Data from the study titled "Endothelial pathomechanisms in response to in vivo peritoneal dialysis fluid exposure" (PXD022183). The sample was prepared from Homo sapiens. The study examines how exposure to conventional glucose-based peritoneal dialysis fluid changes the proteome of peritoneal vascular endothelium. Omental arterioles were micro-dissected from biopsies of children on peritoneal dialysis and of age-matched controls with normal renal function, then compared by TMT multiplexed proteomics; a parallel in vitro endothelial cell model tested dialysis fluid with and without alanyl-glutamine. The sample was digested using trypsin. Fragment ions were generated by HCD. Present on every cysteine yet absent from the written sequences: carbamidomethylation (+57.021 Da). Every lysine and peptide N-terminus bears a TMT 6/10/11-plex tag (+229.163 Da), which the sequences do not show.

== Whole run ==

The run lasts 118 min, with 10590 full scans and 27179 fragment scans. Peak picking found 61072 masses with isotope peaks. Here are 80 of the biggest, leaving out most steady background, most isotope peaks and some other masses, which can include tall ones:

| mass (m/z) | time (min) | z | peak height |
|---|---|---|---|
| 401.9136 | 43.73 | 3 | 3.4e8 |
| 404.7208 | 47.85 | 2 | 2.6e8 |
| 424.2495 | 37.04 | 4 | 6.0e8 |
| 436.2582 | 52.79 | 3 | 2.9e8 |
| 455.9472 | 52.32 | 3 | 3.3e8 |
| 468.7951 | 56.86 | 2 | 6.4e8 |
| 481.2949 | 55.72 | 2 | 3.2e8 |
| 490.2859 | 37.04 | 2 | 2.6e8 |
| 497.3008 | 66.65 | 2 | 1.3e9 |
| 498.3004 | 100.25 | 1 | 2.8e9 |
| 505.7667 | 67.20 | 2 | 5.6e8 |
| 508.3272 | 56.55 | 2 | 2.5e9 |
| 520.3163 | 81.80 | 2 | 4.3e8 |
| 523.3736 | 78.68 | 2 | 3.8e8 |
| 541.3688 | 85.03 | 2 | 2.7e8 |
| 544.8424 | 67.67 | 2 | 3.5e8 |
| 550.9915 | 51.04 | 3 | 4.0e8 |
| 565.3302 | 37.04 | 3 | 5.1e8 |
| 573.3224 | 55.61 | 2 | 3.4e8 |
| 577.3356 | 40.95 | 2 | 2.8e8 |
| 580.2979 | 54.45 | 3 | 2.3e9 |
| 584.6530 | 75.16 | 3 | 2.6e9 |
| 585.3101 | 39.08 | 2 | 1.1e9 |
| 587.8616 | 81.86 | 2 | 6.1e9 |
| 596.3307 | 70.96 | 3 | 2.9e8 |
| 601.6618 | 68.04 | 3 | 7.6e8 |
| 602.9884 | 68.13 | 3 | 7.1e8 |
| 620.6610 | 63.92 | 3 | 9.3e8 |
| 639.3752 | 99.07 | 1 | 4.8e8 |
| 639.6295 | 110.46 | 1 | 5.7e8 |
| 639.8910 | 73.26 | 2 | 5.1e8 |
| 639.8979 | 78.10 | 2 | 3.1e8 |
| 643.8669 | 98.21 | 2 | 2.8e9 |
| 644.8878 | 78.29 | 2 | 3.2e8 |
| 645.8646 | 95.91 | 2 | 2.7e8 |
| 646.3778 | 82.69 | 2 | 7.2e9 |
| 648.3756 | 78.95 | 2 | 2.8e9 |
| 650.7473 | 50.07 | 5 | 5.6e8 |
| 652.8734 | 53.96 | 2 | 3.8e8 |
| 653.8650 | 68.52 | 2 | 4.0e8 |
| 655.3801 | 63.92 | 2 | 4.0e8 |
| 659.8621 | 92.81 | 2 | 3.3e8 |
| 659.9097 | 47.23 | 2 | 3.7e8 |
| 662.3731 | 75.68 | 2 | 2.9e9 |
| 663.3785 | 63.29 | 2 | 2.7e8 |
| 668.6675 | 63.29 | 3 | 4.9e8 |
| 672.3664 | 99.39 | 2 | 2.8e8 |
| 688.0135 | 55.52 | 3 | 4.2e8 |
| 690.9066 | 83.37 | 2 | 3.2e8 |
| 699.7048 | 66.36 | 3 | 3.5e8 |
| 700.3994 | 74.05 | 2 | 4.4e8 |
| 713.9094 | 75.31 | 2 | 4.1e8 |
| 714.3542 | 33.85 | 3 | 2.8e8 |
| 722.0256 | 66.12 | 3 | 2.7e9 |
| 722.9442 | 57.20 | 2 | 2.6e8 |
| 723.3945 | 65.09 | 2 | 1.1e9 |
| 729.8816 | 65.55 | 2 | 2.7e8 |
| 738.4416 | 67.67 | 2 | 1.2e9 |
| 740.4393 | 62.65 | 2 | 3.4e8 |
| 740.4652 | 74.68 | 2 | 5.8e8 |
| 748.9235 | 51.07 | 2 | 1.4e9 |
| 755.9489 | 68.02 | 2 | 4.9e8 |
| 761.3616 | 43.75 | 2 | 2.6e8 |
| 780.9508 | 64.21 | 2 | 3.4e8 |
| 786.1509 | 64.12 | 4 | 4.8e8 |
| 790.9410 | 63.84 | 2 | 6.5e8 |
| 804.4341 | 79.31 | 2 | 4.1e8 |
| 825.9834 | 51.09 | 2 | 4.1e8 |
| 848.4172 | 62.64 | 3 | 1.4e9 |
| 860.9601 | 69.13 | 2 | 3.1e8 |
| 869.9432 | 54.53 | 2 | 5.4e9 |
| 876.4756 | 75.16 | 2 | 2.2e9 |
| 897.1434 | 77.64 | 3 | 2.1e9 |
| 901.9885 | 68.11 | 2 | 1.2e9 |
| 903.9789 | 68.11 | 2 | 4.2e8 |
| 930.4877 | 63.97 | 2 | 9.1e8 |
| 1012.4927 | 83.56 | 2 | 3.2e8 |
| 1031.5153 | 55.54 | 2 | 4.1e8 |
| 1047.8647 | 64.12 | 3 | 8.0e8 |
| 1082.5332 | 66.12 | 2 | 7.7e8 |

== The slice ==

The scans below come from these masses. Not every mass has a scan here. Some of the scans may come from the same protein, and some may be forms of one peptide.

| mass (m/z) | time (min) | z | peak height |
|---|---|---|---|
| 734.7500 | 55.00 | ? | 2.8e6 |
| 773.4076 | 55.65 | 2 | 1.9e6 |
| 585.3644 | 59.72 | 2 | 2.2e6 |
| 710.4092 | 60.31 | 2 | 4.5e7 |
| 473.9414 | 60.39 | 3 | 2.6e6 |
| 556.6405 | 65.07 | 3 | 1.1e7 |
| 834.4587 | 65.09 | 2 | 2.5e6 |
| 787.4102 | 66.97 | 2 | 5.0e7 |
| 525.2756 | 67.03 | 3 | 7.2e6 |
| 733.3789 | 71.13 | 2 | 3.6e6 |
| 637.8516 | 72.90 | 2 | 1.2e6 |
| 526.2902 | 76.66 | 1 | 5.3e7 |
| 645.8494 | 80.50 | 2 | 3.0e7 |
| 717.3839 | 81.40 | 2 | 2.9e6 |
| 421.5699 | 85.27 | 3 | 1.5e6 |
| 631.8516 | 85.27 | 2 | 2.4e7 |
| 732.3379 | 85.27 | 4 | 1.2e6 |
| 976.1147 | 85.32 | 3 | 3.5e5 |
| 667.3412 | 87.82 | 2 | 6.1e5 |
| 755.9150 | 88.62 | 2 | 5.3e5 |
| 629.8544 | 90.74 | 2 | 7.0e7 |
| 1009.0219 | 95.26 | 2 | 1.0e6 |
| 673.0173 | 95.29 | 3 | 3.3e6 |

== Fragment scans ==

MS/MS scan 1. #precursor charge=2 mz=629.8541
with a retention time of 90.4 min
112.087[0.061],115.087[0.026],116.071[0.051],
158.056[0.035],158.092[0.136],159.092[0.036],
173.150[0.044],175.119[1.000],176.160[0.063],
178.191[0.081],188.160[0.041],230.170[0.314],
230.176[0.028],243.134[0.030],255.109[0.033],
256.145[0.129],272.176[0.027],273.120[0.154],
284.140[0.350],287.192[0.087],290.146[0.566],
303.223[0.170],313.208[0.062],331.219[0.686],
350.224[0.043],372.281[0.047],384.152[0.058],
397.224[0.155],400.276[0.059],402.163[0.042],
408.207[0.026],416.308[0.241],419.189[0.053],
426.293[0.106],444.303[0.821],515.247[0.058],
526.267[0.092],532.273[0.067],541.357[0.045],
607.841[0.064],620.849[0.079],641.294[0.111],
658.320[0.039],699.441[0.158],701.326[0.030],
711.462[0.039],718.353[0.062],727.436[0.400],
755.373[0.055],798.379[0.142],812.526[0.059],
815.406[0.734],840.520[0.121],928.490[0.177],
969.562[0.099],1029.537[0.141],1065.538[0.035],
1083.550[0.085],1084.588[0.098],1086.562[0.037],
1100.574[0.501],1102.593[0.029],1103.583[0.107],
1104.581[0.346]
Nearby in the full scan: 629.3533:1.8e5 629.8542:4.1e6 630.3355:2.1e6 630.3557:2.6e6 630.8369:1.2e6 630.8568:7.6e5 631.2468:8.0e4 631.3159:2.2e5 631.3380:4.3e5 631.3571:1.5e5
Labelled peaks: y1 +R at 175.119 | y2 +D at 290.146 | y3 +E at 419.189 | y4 +L at 532.273 | y5 +W at 718.353 | y6 +P at 815.406 | y6++ at 408.207 | y7 +I at 928.490 | b1 +T at 331.219 | b2 +I at 444.303 | b3 +P at 541.357 | b4 +W at 727.436 | b5 +L at 840.520 | b6 +E at 969.562 | b7 +D at 1084.588 | y1-NH3 at 158.092 | y2-NH3 at 273.120 | y3-NH3 at 402.163 | y4-NH3 at 515.247 | y5-NH3 at 701.326 | y6-NH3 at 798.379 | b2-H2O at 426.293 | a1 at 303.223 | a2 at 416.308 | a4 at 699.441 | a5 at 812.526 | parent-H2O++ at 620.849 | LE internal at 243.134 | PW-CO internal at 256.145 | PW internal at 284.140 | IPW internal at 397.224 | PWLE internal at 526.267 | PWLED internal at 641.294 | immonium R-NH3 at 112.087 | immonium W at 159.092 | cleaved tag at 230.170
Interpretation: TIPWLEDR (99%)
Source protein: Alpha-actinin-4 (ACTN4, O43707)

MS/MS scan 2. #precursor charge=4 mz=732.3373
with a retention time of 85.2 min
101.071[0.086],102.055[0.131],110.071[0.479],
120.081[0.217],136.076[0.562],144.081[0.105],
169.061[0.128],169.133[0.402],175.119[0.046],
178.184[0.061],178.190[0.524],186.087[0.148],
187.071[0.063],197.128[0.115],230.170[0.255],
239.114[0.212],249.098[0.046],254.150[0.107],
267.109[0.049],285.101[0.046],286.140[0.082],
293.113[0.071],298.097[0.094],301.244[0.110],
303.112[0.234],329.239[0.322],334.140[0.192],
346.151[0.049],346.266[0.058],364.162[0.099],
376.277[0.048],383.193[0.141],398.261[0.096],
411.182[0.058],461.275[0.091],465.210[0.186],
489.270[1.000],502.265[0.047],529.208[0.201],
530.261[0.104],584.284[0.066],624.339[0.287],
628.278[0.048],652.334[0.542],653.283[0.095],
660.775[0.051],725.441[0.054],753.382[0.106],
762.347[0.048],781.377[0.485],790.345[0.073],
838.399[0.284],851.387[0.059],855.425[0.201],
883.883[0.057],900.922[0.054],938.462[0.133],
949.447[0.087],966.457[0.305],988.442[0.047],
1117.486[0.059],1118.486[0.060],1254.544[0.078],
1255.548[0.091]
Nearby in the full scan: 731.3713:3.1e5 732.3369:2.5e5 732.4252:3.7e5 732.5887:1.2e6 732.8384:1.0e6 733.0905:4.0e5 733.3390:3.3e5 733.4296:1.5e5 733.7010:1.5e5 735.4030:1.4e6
Labelled peaks: y2 +HM(ox) at 303.112 | y4 +PE at 529.208 | b1 +V at 329.239 | b2 +C at 489.270 | b3 +Y at 652.334 | b4 +E at 781.377 | b5 +G at 838.399 | b6 +Q at 966.457 | y2-CH4SO at 239.114 | y2-H2O at 285.101 | y4-CH4SO at 465.210 | y9-CH4SO at 1117.486 | y10-CH4SO at 1254.544 | a1 at 301.244 | a2 at 461.275 | a3 at 624.339 | a4 at 753.382 | a6 at 938.462 | EG-H2O internal at 169.061 | PV-CO internal at 169.133 | GQ internal at 186.087 | EG internal at 187.071 | PV internal at 197.128 | EH-H2O internal at 249.098 | PVG internal at 254.150 | EH internal at 267.109 | VGE internal at 286.140 | YE internal at 293.113 | HC internal at 298.097 | GEF internal at 334.140 | HPE-H2O internal at 346.151 | HPE internal at 364.162 | PVGE internal at 383.193 | IHC internal at 411.182 | PVGEF internal at 530.261 | immonium Q at 101.071 | immonium E at 102.055 | immonium H at 110.071 | immonium F at 120.081 | immonium Y at 136.076 | cleaved tag at 230.170 | y9-CH4SO M+1 at 1118.486 | y10-CH4SO M+1 at 1255.548
Interpretation: VCYEGQPVGEFIHCLQNHPEHM(ox) (85%) or other (15%)
Source protein: Glycerol-3-phosphate dehydrogenase [NAD(+)], cytoplasmic (GPD1, P21695)

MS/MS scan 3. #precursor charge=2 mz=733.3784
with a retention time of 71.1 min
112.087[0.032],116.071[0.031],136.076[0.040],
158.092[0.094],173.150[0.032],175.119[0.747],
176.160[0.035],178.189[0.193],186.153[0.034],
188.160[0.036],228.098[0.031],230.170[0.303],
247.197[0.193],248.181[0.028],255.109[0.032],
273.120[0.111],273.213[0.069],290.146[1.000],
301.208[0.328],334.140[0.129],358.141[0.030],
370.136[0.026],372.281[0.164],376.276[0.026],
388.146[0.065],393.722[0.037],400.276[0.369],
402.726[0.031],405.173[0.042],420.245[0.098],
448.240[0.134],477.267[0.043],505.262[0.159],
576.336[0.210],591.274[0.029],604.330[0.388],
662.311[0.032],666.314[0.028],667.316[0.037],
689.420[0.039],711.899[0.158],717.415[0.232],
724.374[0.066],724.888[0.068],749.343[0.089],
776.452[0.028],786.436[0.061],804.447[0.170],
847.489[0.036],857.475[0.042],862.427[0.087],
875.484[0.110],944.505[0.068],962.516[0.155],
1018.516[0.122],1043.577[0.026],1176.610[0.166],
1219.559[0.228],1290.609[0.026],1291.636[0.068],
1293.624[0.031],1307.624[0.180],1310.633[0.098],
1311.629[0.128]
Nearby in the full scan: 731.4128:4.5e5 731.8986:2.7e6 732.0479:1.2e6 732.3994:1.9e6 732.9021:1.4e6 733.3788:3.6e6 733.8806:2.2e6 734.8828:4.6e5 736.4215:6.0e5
Labelled peaks: y1 +R at 175.119 | y2 +D at 290.146 | y3 +D at 405.173 | y5 +SV at 591.274 | y6 +A at 662.311 | y7 +S at 749.343 | y8 +I at 862.427 | y10 +GV at 1018.516 | b1 +W(diox) at 448.240 | b2 +G at 505.262 | b3 +V at 604.330 | b4 +I at 717.415 | b5 +S at 804.447 | b6 +A at 875.484 | b7 +S at 962.516 | b9 +VD at 1176.610 | b10 +D at 1291.636 | y1-NH3 at 158.092 | y2-NH3 at 273.120 | y3-NH3 at 388.146 | b5-H2O at 786.436 | b6-H2O at 857.475 | b7-H2O at 944.505 | b8-H2O at 1043.577 | a1 at 420.245 | a2 at 477.267 | a3 at 576.336 | a4 at 689.420 | a5 at 776.452 | a6 at 847.489 | parent-H2O++ at 724.374 | immonium R-NH3 at 112.087 | cleaved tag at 230.170
Interpretation: W(diox)GVISASVDDR (90%)
Source protein: Glutamate--cysteine ligase catalytic subunit (GCLC, P48506)

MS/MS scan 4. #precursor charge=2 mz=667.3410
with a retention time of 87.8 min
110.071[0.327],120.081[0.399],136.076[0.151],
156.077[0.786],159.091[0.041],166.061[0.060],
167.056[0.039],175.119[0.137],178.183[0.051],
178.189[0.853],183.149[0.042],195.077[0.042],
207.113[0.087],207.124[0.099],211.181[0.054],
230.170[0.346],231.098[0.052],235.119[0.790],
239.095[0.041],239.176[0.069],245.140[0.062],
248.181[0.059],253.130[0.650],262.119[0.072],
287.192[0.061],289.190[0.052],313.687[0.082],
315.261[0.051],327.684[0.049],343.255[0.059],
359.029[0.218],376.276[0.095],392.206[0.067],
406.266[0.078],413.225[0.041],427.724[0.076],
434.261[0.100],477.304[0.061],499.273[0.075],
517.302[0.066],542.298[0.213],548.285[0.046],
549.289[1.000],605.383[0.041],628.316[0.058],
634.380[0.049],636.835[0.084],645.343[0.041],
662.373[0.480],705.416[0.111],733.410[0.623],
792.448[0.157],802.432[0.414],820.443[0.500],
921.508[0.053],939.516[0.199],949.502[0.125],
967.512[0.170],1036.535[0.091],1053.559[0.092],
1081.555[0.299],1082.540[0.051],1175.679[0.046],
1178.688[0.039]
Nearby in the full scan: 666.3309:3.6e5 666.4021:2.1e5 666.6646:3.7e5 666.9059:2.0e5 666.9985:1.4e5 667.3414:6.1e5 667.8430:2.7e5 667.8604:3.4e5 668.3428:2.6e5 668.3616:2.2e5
Labelled peaks: y1 +H at 156.077 | y2 +P at 253.130 | b1 +G at 287.192 | b2 +F at 434.261 | b3 +D at 549.289 | b4 +L at 662.373 | b5 +A at 733.410 | b6 +S at 820.443 | b7 +F at 967.512 | b8 +N at 1081.555 | y2-H2O at 235.119 | b6-H2O at 802.432 | b7-H2O at 949.502 | a2 at 406.266 | a4 at 634.380 | a5 at 705.416 | a6 at 792.448 | a7 at 939.516 | a8 at 1053.559 | FN internal at 262.119 | immonium H at 110.071 | immonium F at 120.081 | cleaved tag at 230.170
Interpretation: GFDLASFNPH (99%)
Source protein: Serum paraoxonase/arylesterase 2 (PON2, Q15165)

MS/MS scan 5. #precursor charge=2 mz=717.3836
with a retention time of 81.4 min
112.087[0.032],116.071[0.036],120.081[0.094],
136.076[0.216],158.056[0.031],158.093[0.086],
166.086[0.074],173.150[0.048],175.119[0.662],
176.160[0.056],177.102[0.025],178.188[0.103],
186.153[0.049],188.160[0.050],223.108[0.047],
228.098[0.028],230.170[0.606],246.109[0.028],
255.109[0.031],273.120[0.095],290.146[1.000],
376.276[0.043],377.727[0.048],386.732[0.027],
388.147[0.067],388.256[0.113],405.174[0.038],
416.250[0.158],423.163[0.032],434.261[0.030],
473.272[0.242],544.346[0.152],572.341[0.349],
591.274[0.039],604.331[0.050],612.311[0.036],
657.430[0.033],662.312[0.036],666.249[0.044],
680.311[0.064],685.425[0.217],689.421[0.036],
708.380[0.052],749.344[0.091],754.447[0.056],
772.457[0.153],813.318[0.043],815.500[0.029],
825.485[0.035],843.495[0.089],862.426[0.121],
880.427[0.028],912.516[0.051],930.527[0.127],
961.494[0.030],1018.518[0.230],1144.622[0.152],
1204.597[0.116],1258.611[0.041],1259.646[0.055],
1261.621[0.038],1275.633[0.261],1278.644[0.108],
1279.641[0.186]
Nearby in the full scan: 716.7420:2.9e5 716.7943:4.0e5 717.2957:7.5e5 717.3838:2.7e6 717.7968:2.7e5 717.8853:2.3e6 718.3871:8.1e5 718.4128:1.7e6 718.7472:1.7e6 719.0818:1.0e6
Relative to scan 3, this peptide measures about 31.99 Da lighter. Shared peaks include scan 3's y1, y2, y3, y5, y6, y7, y8 and y10. Moved by the same mass: that scan's b1 to 416.250, b2 to 473.272, b3 to 572.341, b4 to 685.425, b5 to 772.457.
Labelled peaks: y1 +R at 175.119 | y2 +D at 290.146 | y3 +D at 405.174 | y5 +SV at 591.274 | y6 +A at 662.312 | y7 +S at 749.344 | y8 +I at 862.426 | y9 +V at 961.494 | y10 +G at 1018.518 | b1 +W at 416.250 | b2 +G at 473.272 | b3 +V at 572.341 | b4 +I at 685.425 | b5 +S at 772.457 | b6 +A at 843.495 | b7 +S at 930.527 | b9 +VD at 1144.622 | b10 +D at 1259.646 | y1-NH3 at 158.093 | y2-NH3 at 273.120 | y3-NH3 at 388.147 | b5-H2O at 754.447 | b6-H2O at 825.485 | b7-H2O at 912.516 | a1 at 388.256 | a3 at 544.346 | a4 at 657.430 | a6 at 815.500 | parent-H2O++ at 708.380 | SAS-H2O internal at 228.098 | SAS internal at 246.109 | immonium R-NH3 at 112.087 | cleaved tag at 230.170
Interpretation: WGVISASVDDR (99%)
Source protein: Glutamate--cysteine ligase catalytic subunit (GCLC, P48506)

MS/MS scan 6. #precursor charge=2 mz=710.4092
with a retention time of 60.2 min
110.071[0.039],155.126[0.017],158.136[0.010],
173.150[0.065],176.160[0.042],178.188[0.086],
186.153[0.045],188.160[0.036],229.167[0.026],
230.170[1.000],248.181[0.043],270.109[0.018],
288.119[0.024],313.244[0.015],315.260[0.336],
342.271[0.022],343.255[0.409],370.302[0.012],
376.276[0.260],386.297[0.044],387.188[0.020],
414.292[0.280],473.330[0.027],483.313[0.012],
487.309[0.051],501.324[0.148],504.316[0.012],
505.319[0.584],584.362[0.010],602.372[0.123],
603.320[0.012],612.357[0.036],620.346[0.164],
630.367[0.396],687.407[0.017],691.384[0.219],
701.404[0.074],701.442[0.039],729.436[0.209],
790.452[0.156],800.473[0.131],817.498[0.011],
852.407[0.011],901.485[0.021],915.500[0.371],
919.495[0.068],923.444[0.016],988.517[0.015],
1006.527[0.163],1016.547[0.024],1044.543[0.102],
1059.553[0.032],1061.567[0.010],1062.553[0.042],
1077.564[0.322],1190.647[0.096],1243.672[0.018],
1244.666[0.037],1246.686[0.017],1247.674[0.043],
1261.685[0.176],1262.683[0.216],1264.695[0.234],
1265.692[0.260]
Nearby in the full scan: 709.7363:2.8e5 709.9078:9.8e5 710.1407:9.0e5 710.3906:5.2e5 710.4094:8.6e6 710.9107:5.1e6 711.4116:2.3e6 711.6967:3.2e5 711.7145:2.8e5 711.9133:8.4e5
Labelled peaks: y1 +K at 376.276 | y2 +E at 505.319 | y3 +D at 620.346 | y4 +A at 691.384 | y5 +V at 790.452 | y6 +E at 919.495 | y7 +S at 1006.527 | y8 +A at 1077.564 | b1 +I at 343.255 | b2 +A at 414.292 | b3 +S at 501.324 | b4 +E at 630.367 | b5 +V at 729.436 | b6 +A at 800.473 | b7 +D at 915.500 | b8 +E at 1044.543 | y2-H2O at 487.309 | y3-NH3 at 603.320 | y6-H2O at 901.485 | y7-H2O at 988.517 | y8-H2O at 1059.553 | b3-H2O at 483.313 | b4-H2O at 612.357 | a1 at 315.260 | a2 at 386.297 | a3 at 473.330 | a4 at 602.372 | a5 at 701.442 | a8 at 1016.547 | parent-H2O++ at 701.404 | ASE-H2O internal at 270.109 | ASE internal at 288.119 | ASEV internal at 387.188 | cleaved tag at 230.170
Interpretation: IASEVADEK (99%)
Source protein: Glycerol-3-phosphate dehydrogenase [NAD(+)], cytoplasmic (GPD1, P21695)

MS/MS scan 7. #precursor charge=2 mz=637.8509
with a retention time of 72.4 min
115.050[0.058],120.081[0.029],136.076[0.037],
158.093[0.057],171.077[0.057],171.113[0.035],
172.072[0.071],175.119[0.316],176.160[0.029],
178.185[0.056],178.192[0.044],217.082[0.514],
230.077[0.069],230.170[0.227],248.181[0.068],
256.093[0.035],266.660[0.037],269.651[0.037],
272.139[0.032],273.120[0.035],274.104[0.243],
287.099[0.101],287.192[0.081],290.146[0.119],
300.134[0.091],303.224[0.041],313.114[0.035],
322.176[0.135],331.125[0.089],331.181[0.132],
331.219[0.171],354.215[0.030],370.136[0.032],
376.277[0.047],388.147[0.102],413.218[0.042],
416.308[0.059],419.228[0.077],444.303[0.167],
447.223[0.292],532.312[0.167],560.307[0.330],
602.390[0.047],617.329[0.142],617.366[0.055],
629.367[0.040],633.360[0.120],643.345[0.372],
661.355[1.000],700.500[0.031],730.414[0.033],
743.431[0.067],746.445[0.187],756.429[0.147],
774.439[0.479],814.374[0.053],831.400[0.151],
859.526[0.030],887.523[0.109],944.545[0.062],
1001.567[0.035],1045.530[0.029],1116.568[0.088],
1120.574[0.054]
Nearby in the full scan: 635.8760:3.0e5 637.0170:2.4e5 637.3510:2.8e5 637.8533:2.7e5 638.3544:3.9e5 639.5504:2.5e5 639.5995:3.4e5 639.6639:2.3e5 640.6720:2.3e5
Relative to scan 1, the neutral mass is about 15.99 Da heavier. The peaks in common include that scan's b1, b2, y1 and y2. Moved by the same mass: that scan's b4 to 743.431, y6 to 831.400.
Labelled peaks: y1 +R at 175.119 | y2 +D at 290.146 | y6 at 831.400 | b1 +T at 331.219 | b2 +I at 444.303 | b4 +P(ox)W at 743.431 | y1-NH3 at 158.093 | y2-H2O at 272.139 | y2-NH3 at 273.120 | y6-NH3 at 814.374 | a1 at 303.224 | a2 at 416.308 | cleaved tag at 230.170
Interpretation: TIP(ox)WLEDR (55%) or TIPW(ox)LEDR (20%) or other (25%)
These differ only in where the modification sits.
Source protein: Alpha-actinin-4 (ACTN4, O43707), if the peptide is right

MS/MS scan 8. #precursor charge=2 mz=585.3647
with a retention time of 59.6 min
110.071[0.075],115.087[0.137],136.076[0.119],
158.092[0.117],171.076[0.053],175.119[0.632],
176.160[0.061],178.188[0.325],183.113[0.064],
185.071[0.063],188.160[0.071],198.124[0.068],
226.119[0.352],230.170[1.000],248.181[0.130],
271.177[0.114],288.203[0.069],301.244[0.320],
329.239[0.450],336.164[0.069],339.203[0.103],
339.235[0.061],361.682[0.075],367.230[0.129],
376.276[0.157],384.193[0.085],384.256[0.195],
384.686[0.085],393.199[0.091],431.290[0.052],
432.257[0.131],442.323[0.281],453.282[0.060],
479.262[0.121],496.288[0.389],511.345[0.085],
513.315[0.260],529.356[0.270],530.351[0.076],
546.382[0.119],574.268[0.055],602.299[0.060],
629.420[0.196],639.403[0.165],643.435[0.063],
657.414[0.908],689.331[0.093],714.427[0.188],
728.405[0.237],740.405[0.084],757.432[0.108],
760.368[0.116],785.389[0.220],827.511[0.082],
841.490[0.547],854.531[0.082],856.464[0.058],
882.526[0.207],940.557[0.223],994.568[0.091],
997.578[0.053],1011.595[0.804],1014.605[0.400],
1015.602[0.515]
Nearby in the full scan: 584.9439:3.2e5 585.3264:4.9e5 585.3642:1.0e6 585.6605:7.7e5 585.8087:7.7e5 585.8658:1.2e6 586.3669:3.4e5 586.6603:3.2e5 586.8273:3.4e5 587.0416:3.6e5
Labelled peaks: y1 +R at 175.119 | y2 +L at 288.203 | y4 +PQ at 513.315 | y6 +SQ at 728.405 | y7 +L at 841.490 | b1 +V at 329.239 | b2 +L at 442.323 | b3 +S at 529.356 | b4 +Q at 657.414 | b6 +PQ at 882.526 | y1-NH3 at 158.092 | y2-NH3 at 271.177 | y4-NH3 at 496.288 | b3-H2O at 511.345 | b4-H2O at 639.403 | a1 at 301.244 | a4 at 629.420 | a6 at 854.531 | PQL internal at 339.203 | cleaved tag at 230.170
Interpretation: VLSQPQLR (99%)
Source protein: Vacuolar protein sorting-associated protein 52 homolog (VPS52, Q8N1B4)

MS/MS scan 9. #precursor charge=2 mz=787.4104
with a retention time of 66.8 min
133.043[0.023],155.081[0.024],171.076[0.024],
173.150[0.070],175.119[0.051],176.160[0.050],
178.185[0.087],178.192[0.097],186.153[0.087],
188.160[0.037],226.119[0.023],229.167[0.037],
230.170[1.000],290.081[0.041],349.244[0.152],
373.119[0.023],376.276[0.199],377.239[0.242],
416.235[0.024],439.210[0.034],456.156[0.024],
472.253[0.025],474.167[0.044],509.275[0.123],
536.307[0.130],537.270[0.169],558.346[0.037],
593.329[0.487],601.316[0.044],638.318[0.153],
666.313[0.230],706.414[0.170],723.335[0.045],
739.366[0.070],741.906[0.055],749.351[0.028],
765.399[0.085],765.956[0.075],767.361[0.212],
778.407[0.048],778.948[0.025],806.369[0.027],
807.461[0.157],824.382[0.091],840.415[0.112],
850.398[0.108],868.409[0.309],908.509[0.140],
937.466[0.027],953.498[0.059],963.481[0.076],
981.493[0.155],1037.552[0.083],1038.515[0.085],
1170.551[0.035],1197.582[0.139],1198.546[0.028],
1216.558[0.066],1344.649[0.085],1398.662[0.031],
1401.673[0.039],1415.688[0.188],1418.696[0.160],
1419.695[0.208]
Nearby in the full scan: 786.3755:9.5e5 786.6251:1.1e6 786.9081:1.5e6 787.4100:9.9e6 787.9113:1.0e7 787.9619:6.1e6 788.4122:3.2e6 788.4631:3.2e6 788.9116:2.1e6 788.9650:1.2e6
Labelled peaks: y1 +K at 376.276 | y2 +C at 536.307 | y3 +G at 593.329 | y4 +I at 706.414 | y5 +T at 807.461 | y6 +T at 908.509 | y7 +E at 1037.552 | y8 +C at 1197.582 | b1 +F at 377.239 | b2 +C at 537.270 | b3 +E at 666.313 | b4 +T at 767.361 | b5 +T at 868.409 | b6 +I at 981.493 | b7 +G at 1038.515 | b8 +C at 1198.546 | b4-H2O at 749.351 | b5-H2O at 850.398 | b6-H2O at 963.481 | a1 at 349.244 | a2 at 509.275 | a3 at 638.318 | a4 at 739.366 | a5 at 840.415 | a6 at 953.498 | a8 at 1170.551 | parent-H2O++ at 778.407 | CE internal at 290.081 | immonium C(cam) at 133.043 | cleaved tag at 230.170
Interpretation: FCETTIGCK (99%)
Source protein: Glycerol-3-phosphate dehydrogenase [NAD(+)], cytoplasmic (GPD1, P21695)

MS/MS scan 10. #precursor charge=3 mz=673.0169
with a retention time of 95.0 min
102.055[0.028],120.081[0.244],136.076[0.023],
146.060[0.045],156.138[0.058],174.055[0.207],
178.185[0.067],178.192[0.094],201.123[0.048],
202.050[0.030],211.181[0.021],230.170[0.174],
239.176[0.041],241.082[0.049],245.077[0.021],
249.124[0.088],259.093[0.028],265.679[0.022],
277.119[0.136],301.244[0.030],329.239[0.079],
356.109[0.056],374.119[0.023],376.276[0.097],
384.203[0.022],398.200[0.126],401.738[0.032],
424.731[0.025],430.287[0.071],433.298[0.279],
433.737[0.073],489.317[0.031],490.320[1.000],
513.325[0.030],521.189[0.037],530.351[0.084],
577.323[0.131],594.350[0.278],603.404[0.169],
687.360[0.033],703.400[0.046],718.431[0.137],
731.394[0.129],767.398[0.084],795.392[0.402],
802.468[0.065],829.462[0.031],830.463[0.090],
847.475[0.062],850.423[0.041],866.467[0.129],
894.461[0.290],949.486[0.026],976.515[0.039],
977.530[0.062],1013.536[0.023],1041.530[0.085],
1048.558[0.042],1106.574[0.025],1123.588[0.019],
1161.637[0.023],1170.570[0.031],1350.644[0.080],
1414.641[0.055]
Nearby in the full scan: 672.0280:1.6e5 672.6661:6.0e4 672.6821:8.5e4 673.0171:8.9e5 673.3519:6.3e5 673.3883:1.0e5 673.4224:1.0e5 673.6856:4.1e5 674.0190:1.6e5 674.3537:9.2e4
Labelled peaks: y1 +K at 376.276 | y2 +G at 433.298 | y3 +G at 490.320 | y4 +I at 603.404 | y5 +D at 718.431 | y6 +E at 847.475 | y7 +E at 976.515 | y8 +F at 1123.588 | b1 +V at 329.239 | b2 +T at 430.287 | b3 +M(ox) at 577.323 | b4 +W(diox) at 795.392 | b5 +V at 894.461 | b6 +F at 1041.530 | b7 +E at 1170.570 | b9 +ED at 1414.641 | y6-H2O at 829.462 | b3-CH4SO at 513.325 | b4-CH4SO at 731.394 | b5-CH4SO at 830.463 | b6-CH4SO at 977.530 | b7-CH4SO at 1106.574 | b9-CH4SO at 1350.644 | a1 at 301.244 | a4 at 767.398 | a5 at 866.467 | a6 at 1013.536 | EE-H2O internal at 241.082 | ED internal at 245.077 | FE-CO internal at 249.124 | EE internal at 259.093 | FE internal at 277.119 | EED-H2O internal at 356.109 | EED internal at 374.119 | FEED internal at 521.189 | immonium E at 102.055 | immonium F at 120.081 | cleaved tag at 230.170
Interpretation: VTM(ox)W(diox)VFEEDIGGK (90%)
Source protein: Glycerol-3-phosphate dehydrogenase [NAD(+)], cytoplasmic (GPD1, P21695)

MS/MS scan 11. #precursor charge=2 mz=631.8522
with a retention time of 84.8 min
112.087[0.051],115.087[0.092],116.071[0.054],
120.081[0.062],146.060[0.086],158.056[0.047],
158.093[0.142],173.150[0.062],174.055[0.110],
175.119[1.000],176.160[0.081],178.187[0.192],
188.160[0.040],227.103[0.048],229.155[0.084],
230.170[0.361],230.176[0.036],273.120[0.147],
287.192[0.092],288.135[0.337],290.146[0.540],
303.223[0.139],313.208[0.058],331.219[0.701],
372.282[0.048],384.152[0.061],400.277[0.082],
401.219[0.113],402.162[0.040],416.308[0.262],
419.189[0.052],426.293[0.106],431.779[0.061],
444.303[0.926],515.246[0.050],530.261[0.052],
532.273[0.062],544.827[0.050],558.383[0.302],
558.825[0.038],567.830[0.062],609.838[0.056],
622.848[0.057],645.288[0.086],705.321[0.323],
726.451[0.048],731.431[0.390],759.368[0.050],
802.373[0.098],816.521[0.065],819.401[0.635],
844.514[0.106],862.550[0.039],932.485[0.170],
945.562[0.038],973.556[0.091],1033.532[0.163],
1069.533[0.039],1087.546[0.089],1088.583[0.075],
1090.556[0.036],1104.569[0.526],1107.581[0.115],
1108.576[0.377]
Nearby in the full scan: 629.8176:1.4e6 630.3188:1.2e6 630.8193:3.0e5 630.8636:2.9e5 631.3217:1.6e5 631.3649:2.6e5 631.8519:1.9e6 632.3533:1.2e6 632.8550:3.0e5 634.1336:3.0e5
Compared with scan 1, this peptide measures about 4.00 Da heavier. Shared peaks include that scan's b1, b2, y1, y2, y3 and y4. Moved by the same mass: scan 1's b4 to 731.431, b5 to 844.514, b6 to 973.556, b7 to 1088.583, y6 to 819.401.
Labelled peaks: y1 +R at 175.119 | y2 +D at 290.146 | y3 +E at 419.189 | y4 +L at 532.273 | y6 +PW(kyn) at 819.401 | y7 +I at 932.485 | b1 +T at 331.219 | b2 +I at 444.303 | b4 +PW(kyn) at 731.431 | b5 +L at 844.514 | b6 +E at 973.556 | b7 +D at 1088.583 | y1-NH3 at 158.093 | y2-NH3 at 273.120 | y3-NH3 at 402.162 | y4-NH3 at 515.246 | y5-NH3 at 705.321 | y6-NH3 at 802.373 | b2-H2O at 426.293 | a1 at 303.223 | a2 at 416.308 | a5 at 816.521 | a6 at 945.562 | parent-H2O++ at 622.848 | PW(kyn) internal at 288.135 | IPW(kyn) internal at 401.219 | PW(kyn)LE internal at 530.261 | PW(kyn)LED internal at 645.288 | immonium R-NH3 at 112.087 | cleaved tag at 230.170
Interpretation: TIPW(kyn)LEDR (90%)
Source protein: Alpha-actinin-4 (ACTN4, O43707)

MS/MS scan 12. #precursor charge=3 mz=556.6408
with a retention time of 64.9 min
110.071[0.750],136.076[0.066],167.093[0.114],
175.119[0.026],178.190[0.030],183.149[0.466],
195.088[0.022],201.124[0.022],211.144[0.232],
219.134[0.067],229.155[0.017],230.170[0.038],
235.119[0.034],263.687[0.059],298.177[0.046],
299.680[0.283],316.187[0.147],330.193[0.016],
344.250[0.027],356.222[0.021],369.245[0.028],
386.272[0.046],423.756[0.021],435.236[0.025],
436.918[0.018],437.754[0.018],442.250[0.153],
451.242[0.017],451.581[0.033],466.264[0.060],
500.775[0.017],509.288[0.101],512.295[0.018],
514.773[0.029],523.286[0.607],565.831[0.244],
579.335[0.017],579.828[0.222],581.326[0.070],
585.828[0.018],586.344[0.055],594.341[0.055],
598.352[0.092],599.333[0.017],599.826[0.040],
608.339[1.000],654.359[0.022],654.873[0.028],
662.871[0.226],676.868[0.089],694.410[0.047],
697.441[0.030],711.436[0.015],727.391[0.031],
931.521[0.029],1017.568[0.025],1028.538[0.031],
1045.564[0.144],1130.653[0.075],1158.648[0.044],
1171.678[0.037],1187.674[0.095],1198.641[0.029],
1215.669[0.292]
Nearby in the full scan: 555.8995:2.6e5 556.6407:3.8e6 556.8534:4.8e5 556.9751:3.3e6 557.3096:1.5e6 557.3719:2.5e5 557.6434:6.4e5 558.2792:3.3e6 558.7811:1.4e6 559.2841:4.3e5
Labelled peaks: y2 +LS at 219.134 | y3 +P at 316.187 | b1 +R at 386.272 | b3 +PD at 598.352 | b3++ at 299.680 | b4 +L at 711.436 | b4++ at 356.222 | b5++ +Y at 437.754 | b6 +G at 931.521 | b6++ at 466.264 | b7 +N at 1045.564 | b7++ at 523.286 | b8 +L at 1158.648 | b8++ at 579.828 | b9 +G at 1215.669 | b9++ at 608.339 | b10++ +H at 676.868 | y2-H2O at 201.124 | y3-H2O at 298.177 | y4-H2O at 435.236 | b3-NH3 at 581.326 | b4-NH3 at 694.410 | b7-NH3 at 1028.538 | b7-NH3++ at 514.773 | b9-NH3 at 1198.641 | b9-H2O++ at 599.333 | b9-NH3++ at 599.826 | a7 at 1017.568 | a8 at 1130.653 | a9 at 1187.674 | GH-CO internal at 167.093 | PL-CO internal at 183.149 | GH internal at 195.088 | PL internal at 211.144 | HP internal at 235.119 | immonium H at 110.071 | immonium Y at 136.076 | cleaved tag at 230.170
Interpretation: RPDLYGNLGHPLS (99%)
Source protein: Deaminated glutathione amidase (NIT1, Q86X76)

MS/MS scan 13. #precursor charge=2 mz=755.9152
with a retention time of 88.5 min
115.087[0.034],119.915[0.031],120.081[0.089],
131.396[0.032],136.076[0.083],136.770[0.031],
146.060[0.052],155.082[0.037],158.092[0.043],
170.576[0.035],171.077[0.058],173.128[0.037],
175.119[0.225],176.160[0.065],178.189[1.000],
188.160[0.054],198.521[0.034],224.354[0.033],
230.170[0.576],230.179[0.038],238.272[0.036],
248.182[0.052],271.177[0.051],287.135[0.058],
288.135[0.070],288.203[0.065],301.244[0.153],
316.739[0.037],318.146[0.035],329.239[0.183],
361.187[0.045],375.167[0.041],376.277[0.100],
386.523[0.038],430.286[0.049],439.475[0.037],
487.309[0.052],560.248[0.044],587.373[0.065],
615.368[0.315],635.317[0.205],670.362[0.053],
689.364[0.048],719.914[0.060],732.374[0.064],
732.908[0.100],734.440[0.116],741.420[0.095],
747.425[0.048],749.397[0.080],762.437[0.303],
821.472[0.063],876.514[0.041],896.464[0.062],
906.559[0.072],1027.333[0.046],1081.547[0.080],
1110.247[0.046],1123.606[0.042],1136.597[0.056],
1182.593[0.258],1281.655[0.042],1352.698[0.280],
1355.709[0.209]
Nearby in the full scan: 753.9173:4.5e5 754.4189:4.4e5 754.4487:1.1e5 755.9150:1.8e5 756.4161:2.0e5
Labelled peaks: y1 +R at 175.119 | y2 +L at 288.203 | y6 at 749.397 | y7 +F at 896.464 | y9 +GQ at 1081.547 | y10 +T at 1182.593 | b1 +V at 329.239 | b2 +T at 430.286 | b3 +G at 487.309 | b4 +Q at 615.368 | b5 +F at 762.437 | b8 +PW(kyn)S at 1136.597 | y1-NH3 at 158.092 | y2-NH3 at 271.177 | y5-NH3 at 635.317 | y6-NH3 at 732.374 | a1 at 301.244 | a4 at 587.373 | a5 at 734.440 | TGQ internal at 287.135 | PW(kyn)S internal at 375.167 | immonium F at 120.081 | cleaved tag at 230.170
Interpretation: VTGQFPW(kyn)SSLR (85%) or other (15%)
Source protein: Sorting and assembly machinery component 50 homolog (SAMM50, Q9Y512)

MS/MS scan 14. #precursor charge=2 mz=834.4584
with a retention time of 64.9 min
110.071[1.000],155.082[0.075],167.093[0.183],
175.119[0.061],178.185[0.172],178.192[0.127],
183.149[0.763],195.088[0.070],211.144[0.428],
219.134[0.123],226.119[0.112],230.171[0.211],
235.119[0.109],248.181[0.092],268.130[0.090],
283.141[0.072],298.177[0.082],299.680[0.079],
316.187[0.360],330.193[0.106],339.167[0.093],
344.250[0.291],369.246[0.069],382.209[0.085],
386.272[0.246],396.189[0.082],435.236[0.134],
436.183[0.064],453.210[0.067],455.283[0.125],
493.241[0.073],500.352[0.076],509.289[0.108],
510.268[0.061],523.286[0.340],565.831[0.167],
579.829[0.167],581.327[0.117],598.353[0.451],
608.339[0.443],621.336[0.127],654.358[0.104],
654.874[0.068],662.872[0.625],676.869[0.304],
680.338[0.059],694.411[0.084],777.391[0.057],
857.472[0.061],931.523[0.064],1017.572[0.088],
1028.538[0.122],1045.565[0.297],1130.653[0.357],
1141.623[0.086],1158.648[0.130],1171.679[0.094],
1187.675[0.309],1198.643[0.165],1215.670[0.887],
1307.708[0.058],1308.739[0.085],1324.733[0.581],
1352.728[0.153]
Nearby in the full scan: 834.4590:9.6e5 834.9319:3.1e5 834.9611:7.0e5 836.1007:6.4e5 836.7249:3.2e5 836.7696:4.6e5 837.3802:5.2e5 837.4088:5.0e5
Same neutral mass as scan 12, in a different charge state and at about the same time. The peaks in common include that scan's b7++, b8, b8++, b9, b9++, b10++, y2 and y3.
Labelled peaks: y2 +LS at 219.134 | y3 +P at 316.187 | y5 +GH at 510.268 | b1 +R at 386.272 | b3 +PD at 598.353 | b6 +LYG at 931.523 | b7 +N at 1045.565 | b7++ at 523.286 | b8 +L at 1158.648 | b8++ at 579.829 | b9 +G at 1215.670 | b9++ at 608.339 | b10 +H at 1352.728 | b10++ at 676.869 | y3-H2O at 298.177 | y4-H2O at 435.236 | y8-NH3 at 777.391 | b3-NH3 at 581.327 | b4-NH3 at 694.411 | b5-NH3 at 857.472 | b7-NH3 at 1028.538 | b8-NH3 at 1141.623 | b9-NH3 at 1198.643 | a7 at 1017.572 | a8 at 1130.653 | a9 at 1187.675 | a10 at 1324.733 | GH-CO internal at 167.093 | PL-CO internal at 183.149 | GH internal at 195.088 | PL internal at 211.144 | HP internal at 235.119 | immonium H at 110.071 | cleaved tag at 230.171
Interpretation: RPDLYGNLGHPLS (99%)
Source protein: Deaminated glutathione amidase (NIT1, Q86X76)

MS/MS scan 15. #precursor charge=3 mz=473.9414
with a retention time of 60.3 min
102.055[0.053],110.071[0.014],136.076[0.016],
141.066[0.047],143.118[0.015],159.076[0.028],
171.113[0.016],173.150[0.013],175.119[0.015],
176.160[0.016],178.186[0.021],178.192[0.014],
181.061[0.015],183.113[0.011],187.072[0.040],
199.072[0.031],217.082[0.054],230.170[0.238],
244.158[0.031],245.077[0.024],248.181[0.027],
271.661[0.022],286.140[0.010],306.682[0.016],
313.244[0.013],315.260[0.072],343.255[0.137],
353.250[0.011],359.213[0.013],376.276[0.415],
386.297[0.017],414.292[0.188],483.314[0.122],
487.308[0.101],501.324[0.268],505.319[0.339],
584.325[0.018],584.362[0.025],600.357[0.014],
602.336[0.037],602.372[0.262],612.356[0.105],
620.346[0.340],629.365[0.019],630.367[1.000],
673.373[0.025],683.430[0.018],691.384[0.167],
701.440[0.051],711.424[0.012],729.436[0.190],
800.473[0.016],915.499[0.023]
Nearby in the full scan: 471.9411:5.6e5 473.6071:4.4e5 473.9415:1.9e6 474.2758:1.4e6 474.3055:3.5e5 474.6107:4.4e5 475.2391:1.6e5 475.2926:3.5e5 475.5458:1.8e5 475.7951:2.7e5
Same neutral mass as scan 6, at another charge and at about the same time. Recurring here: that scan's b4, b5, b6, b7, y1, y2, y3 and y4.
Labelled peaks: y1 +K at 376.276 | y2 +E at 505.319 | y3 +D at 620.346 | y4 +A at 691.384 | b1 +I at 343.255 | b2 +A at 414.292 | b3 +S at 501.324 | b4 +E at 630.367 | b5 +V at 729.436 | b6 +A at 800.473 | b7 +D at 915.499 | y2-H2O at 487.308 | y2-H2O++ at 244.158 | y3-H2O at 602.336 | y4-H2O at 673.373 | b3-H2O at 483.314 | b4-H2O at 612.356 | b5-H2O at 711.424 | a1 at 315.260 | a2 at 386.297 | a4 at 602.372 | a5 at 701.440 | AS-H2O internal at 141.066 | VA-CO internal at 143.118 | AS internal at 159.076 | VA internal at 171.113 | AD internal at 187.072 | SE-H2O internal at 199.072 | SE internal at 217.082 | DE internal at 245.077 | VAD internal at 286.140 | immonium E at 102.055 | cleaved tag at 230.170
Interpretation: IASEVADEK (99%)
Source protein: Glycerol-3-phosphate dehydrogenase [NAD(+)], cytoplasmic (GPD1, P21695)

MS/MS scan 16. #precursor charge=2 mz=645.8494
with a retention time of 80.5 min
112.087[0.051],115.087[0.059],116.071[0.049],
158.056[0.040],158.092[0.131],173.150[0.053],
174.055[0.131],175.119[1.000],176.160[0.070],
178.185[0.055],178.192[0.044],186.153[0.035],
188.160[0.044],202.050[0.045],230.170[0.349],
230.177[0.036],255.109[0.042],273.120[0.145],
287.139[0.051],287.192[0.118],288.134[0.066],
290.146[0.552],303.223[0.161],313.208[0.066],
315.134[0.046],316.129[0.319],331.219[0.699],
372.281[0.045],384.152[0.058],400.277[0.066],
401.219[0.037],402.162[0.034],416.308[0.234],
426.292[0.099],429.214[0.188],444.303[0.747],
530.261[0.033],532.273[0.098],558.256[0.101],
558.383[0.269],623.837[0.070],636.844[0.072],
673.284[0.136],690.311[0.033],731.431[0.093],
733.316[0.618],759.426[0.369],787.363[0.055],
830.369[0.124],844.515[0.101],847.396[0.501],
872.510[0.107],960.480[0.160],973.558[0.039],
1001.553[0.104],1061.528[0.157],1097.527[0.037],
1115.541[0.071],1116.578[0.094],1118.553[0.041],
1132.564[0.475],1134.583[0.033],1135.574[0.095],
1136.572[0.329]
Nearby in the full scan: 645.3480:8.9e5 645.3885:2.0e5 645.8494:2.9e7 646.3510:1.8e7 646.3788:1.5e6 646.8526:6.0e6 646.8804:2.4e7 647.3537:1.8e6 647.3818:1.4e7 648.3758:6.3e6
Relative to scan 1, this peptide measures about 31.99 Da heavier. Recurring here: scan 1's b1, b2, y1, y2 and y4. Shifted by that mass: that scan's b4 to 759.426, b5 to 872.510, b6 to 1001.553, b7 to 1116.578, y6 to 847.396.
Labelled peaks: y1 +R at 175.119 | y2 +D at 290.146 | y4 +LE at 532.273 | y6 +PW(diox) at 847.396 | y7 +I at 960.480 | b1 +T at 331.219 | b2 +I at 444.303 | b4 +PW(diox) at 759.426 | b5 +L at 872.510 | b6 +E at 1001.553 | b7 +D at 1116.578 | y1-NH3 at 158.092 | y2-NH3 at 273.120 | y3-NH3 at 402.162 | y5-NH3 at 733.316 | y6-NH3 at 830.369 | b2-H2O at 426.292 | a1 at 303.223 | a2 at 416.308 | a4 at 731.431 | a5 at 844.515 | a6 at 973.558 | parent-H2O++ at 636.844 | PW(diox)-CO internal at 288.134 | PW(diox) internal at 316.129 | IPW(diox) internal at 429.214 | PW(diox)LE internal at 558.256 | PW(diox)LED internal at 673.284 | immonium R-NH3 at 112.087 | cleaved tag at 230.170
Interpretation: TIPW(diox)LEDR (90%)
Source protein: Alpha-actinin-4 (ACTN4, O43707)

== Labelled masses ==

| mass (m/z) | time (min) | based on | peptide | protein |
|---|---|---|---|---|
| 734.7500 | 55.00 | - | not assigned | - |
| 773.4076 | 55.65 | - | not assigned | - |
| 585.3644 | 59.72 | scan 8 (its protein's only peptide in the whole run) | VLSQPQLR | VPS52 (rests on one peptide) |
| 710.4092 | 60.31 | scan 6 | IASEVADEK | GPD1 |
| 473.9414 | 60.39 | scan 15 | IASEVADEK | GPD1 |
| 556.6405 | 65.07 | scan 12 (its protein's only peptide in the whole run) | RPDLYGNLGHPLS | NIT1 (rests on one peptide) |
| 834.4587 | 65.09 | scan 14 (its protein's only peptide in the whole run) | RPDLYGNLGHPLS | NIT1 (rests on one peptide) |
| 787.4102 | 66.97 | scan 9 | FCETTIGCK | GPD1 |
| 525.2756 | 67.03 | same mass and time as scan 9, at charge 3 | FCETTIGCK | GPD1 |
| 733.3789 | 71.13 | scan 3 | W(diox)GVISASVDDR | GCLC |
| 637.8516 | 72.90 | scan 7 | TIP(ox)WLEDR (uncertain) | ACTN4, if the peptide is right |
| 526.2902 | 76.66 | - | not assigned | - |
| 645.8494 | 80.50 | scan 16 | TIPW(diox)LEDR | ACTN4 |
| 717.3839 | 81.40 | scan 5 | WGVISASVDDR | GCLC |
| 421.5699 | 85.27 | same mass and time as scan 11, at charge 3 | TIPW(kyn)LEDR | ACTN4 |
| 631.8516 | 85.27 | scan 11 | TIPW(kyn)LEDR | ACTN4 |
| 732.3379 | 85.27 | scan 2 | VCYEGQPVGEFIHCLQNHPEHM(ox) | GPD1 |
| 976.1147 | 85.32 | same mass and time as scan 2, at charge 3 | VCYEGQPVGEFIHCLQNHPEHM(ox) | GPD1 |
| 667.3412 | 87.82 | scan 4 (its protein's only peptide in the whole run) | GFDLASFNPH | PON2 (rests on one peptide) |
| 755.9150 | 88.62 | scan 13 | VTGQFPW(kyn)SSLR | SAMM50 |
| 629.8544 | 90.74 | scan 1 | TIPWLEDR | ACTN4 |
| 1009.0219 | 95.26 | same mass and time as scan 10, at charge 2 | VTM(ox)W(diox)VFEEDIGGK | GPD1 |
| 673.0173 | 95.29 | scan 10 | VTM(ox)W(diox)VFEEDIGGK | GPD1 |

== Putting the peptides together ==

- Scans 2, 6, 9, 10 and 15: 4 peptides of Glycerol-3-phosphate dehydrogenase [NAD(+)], cytoplasmic (GPD1, P21695). These scans cover residues 36-48, 152-169 and 328-349 of its 349 residues.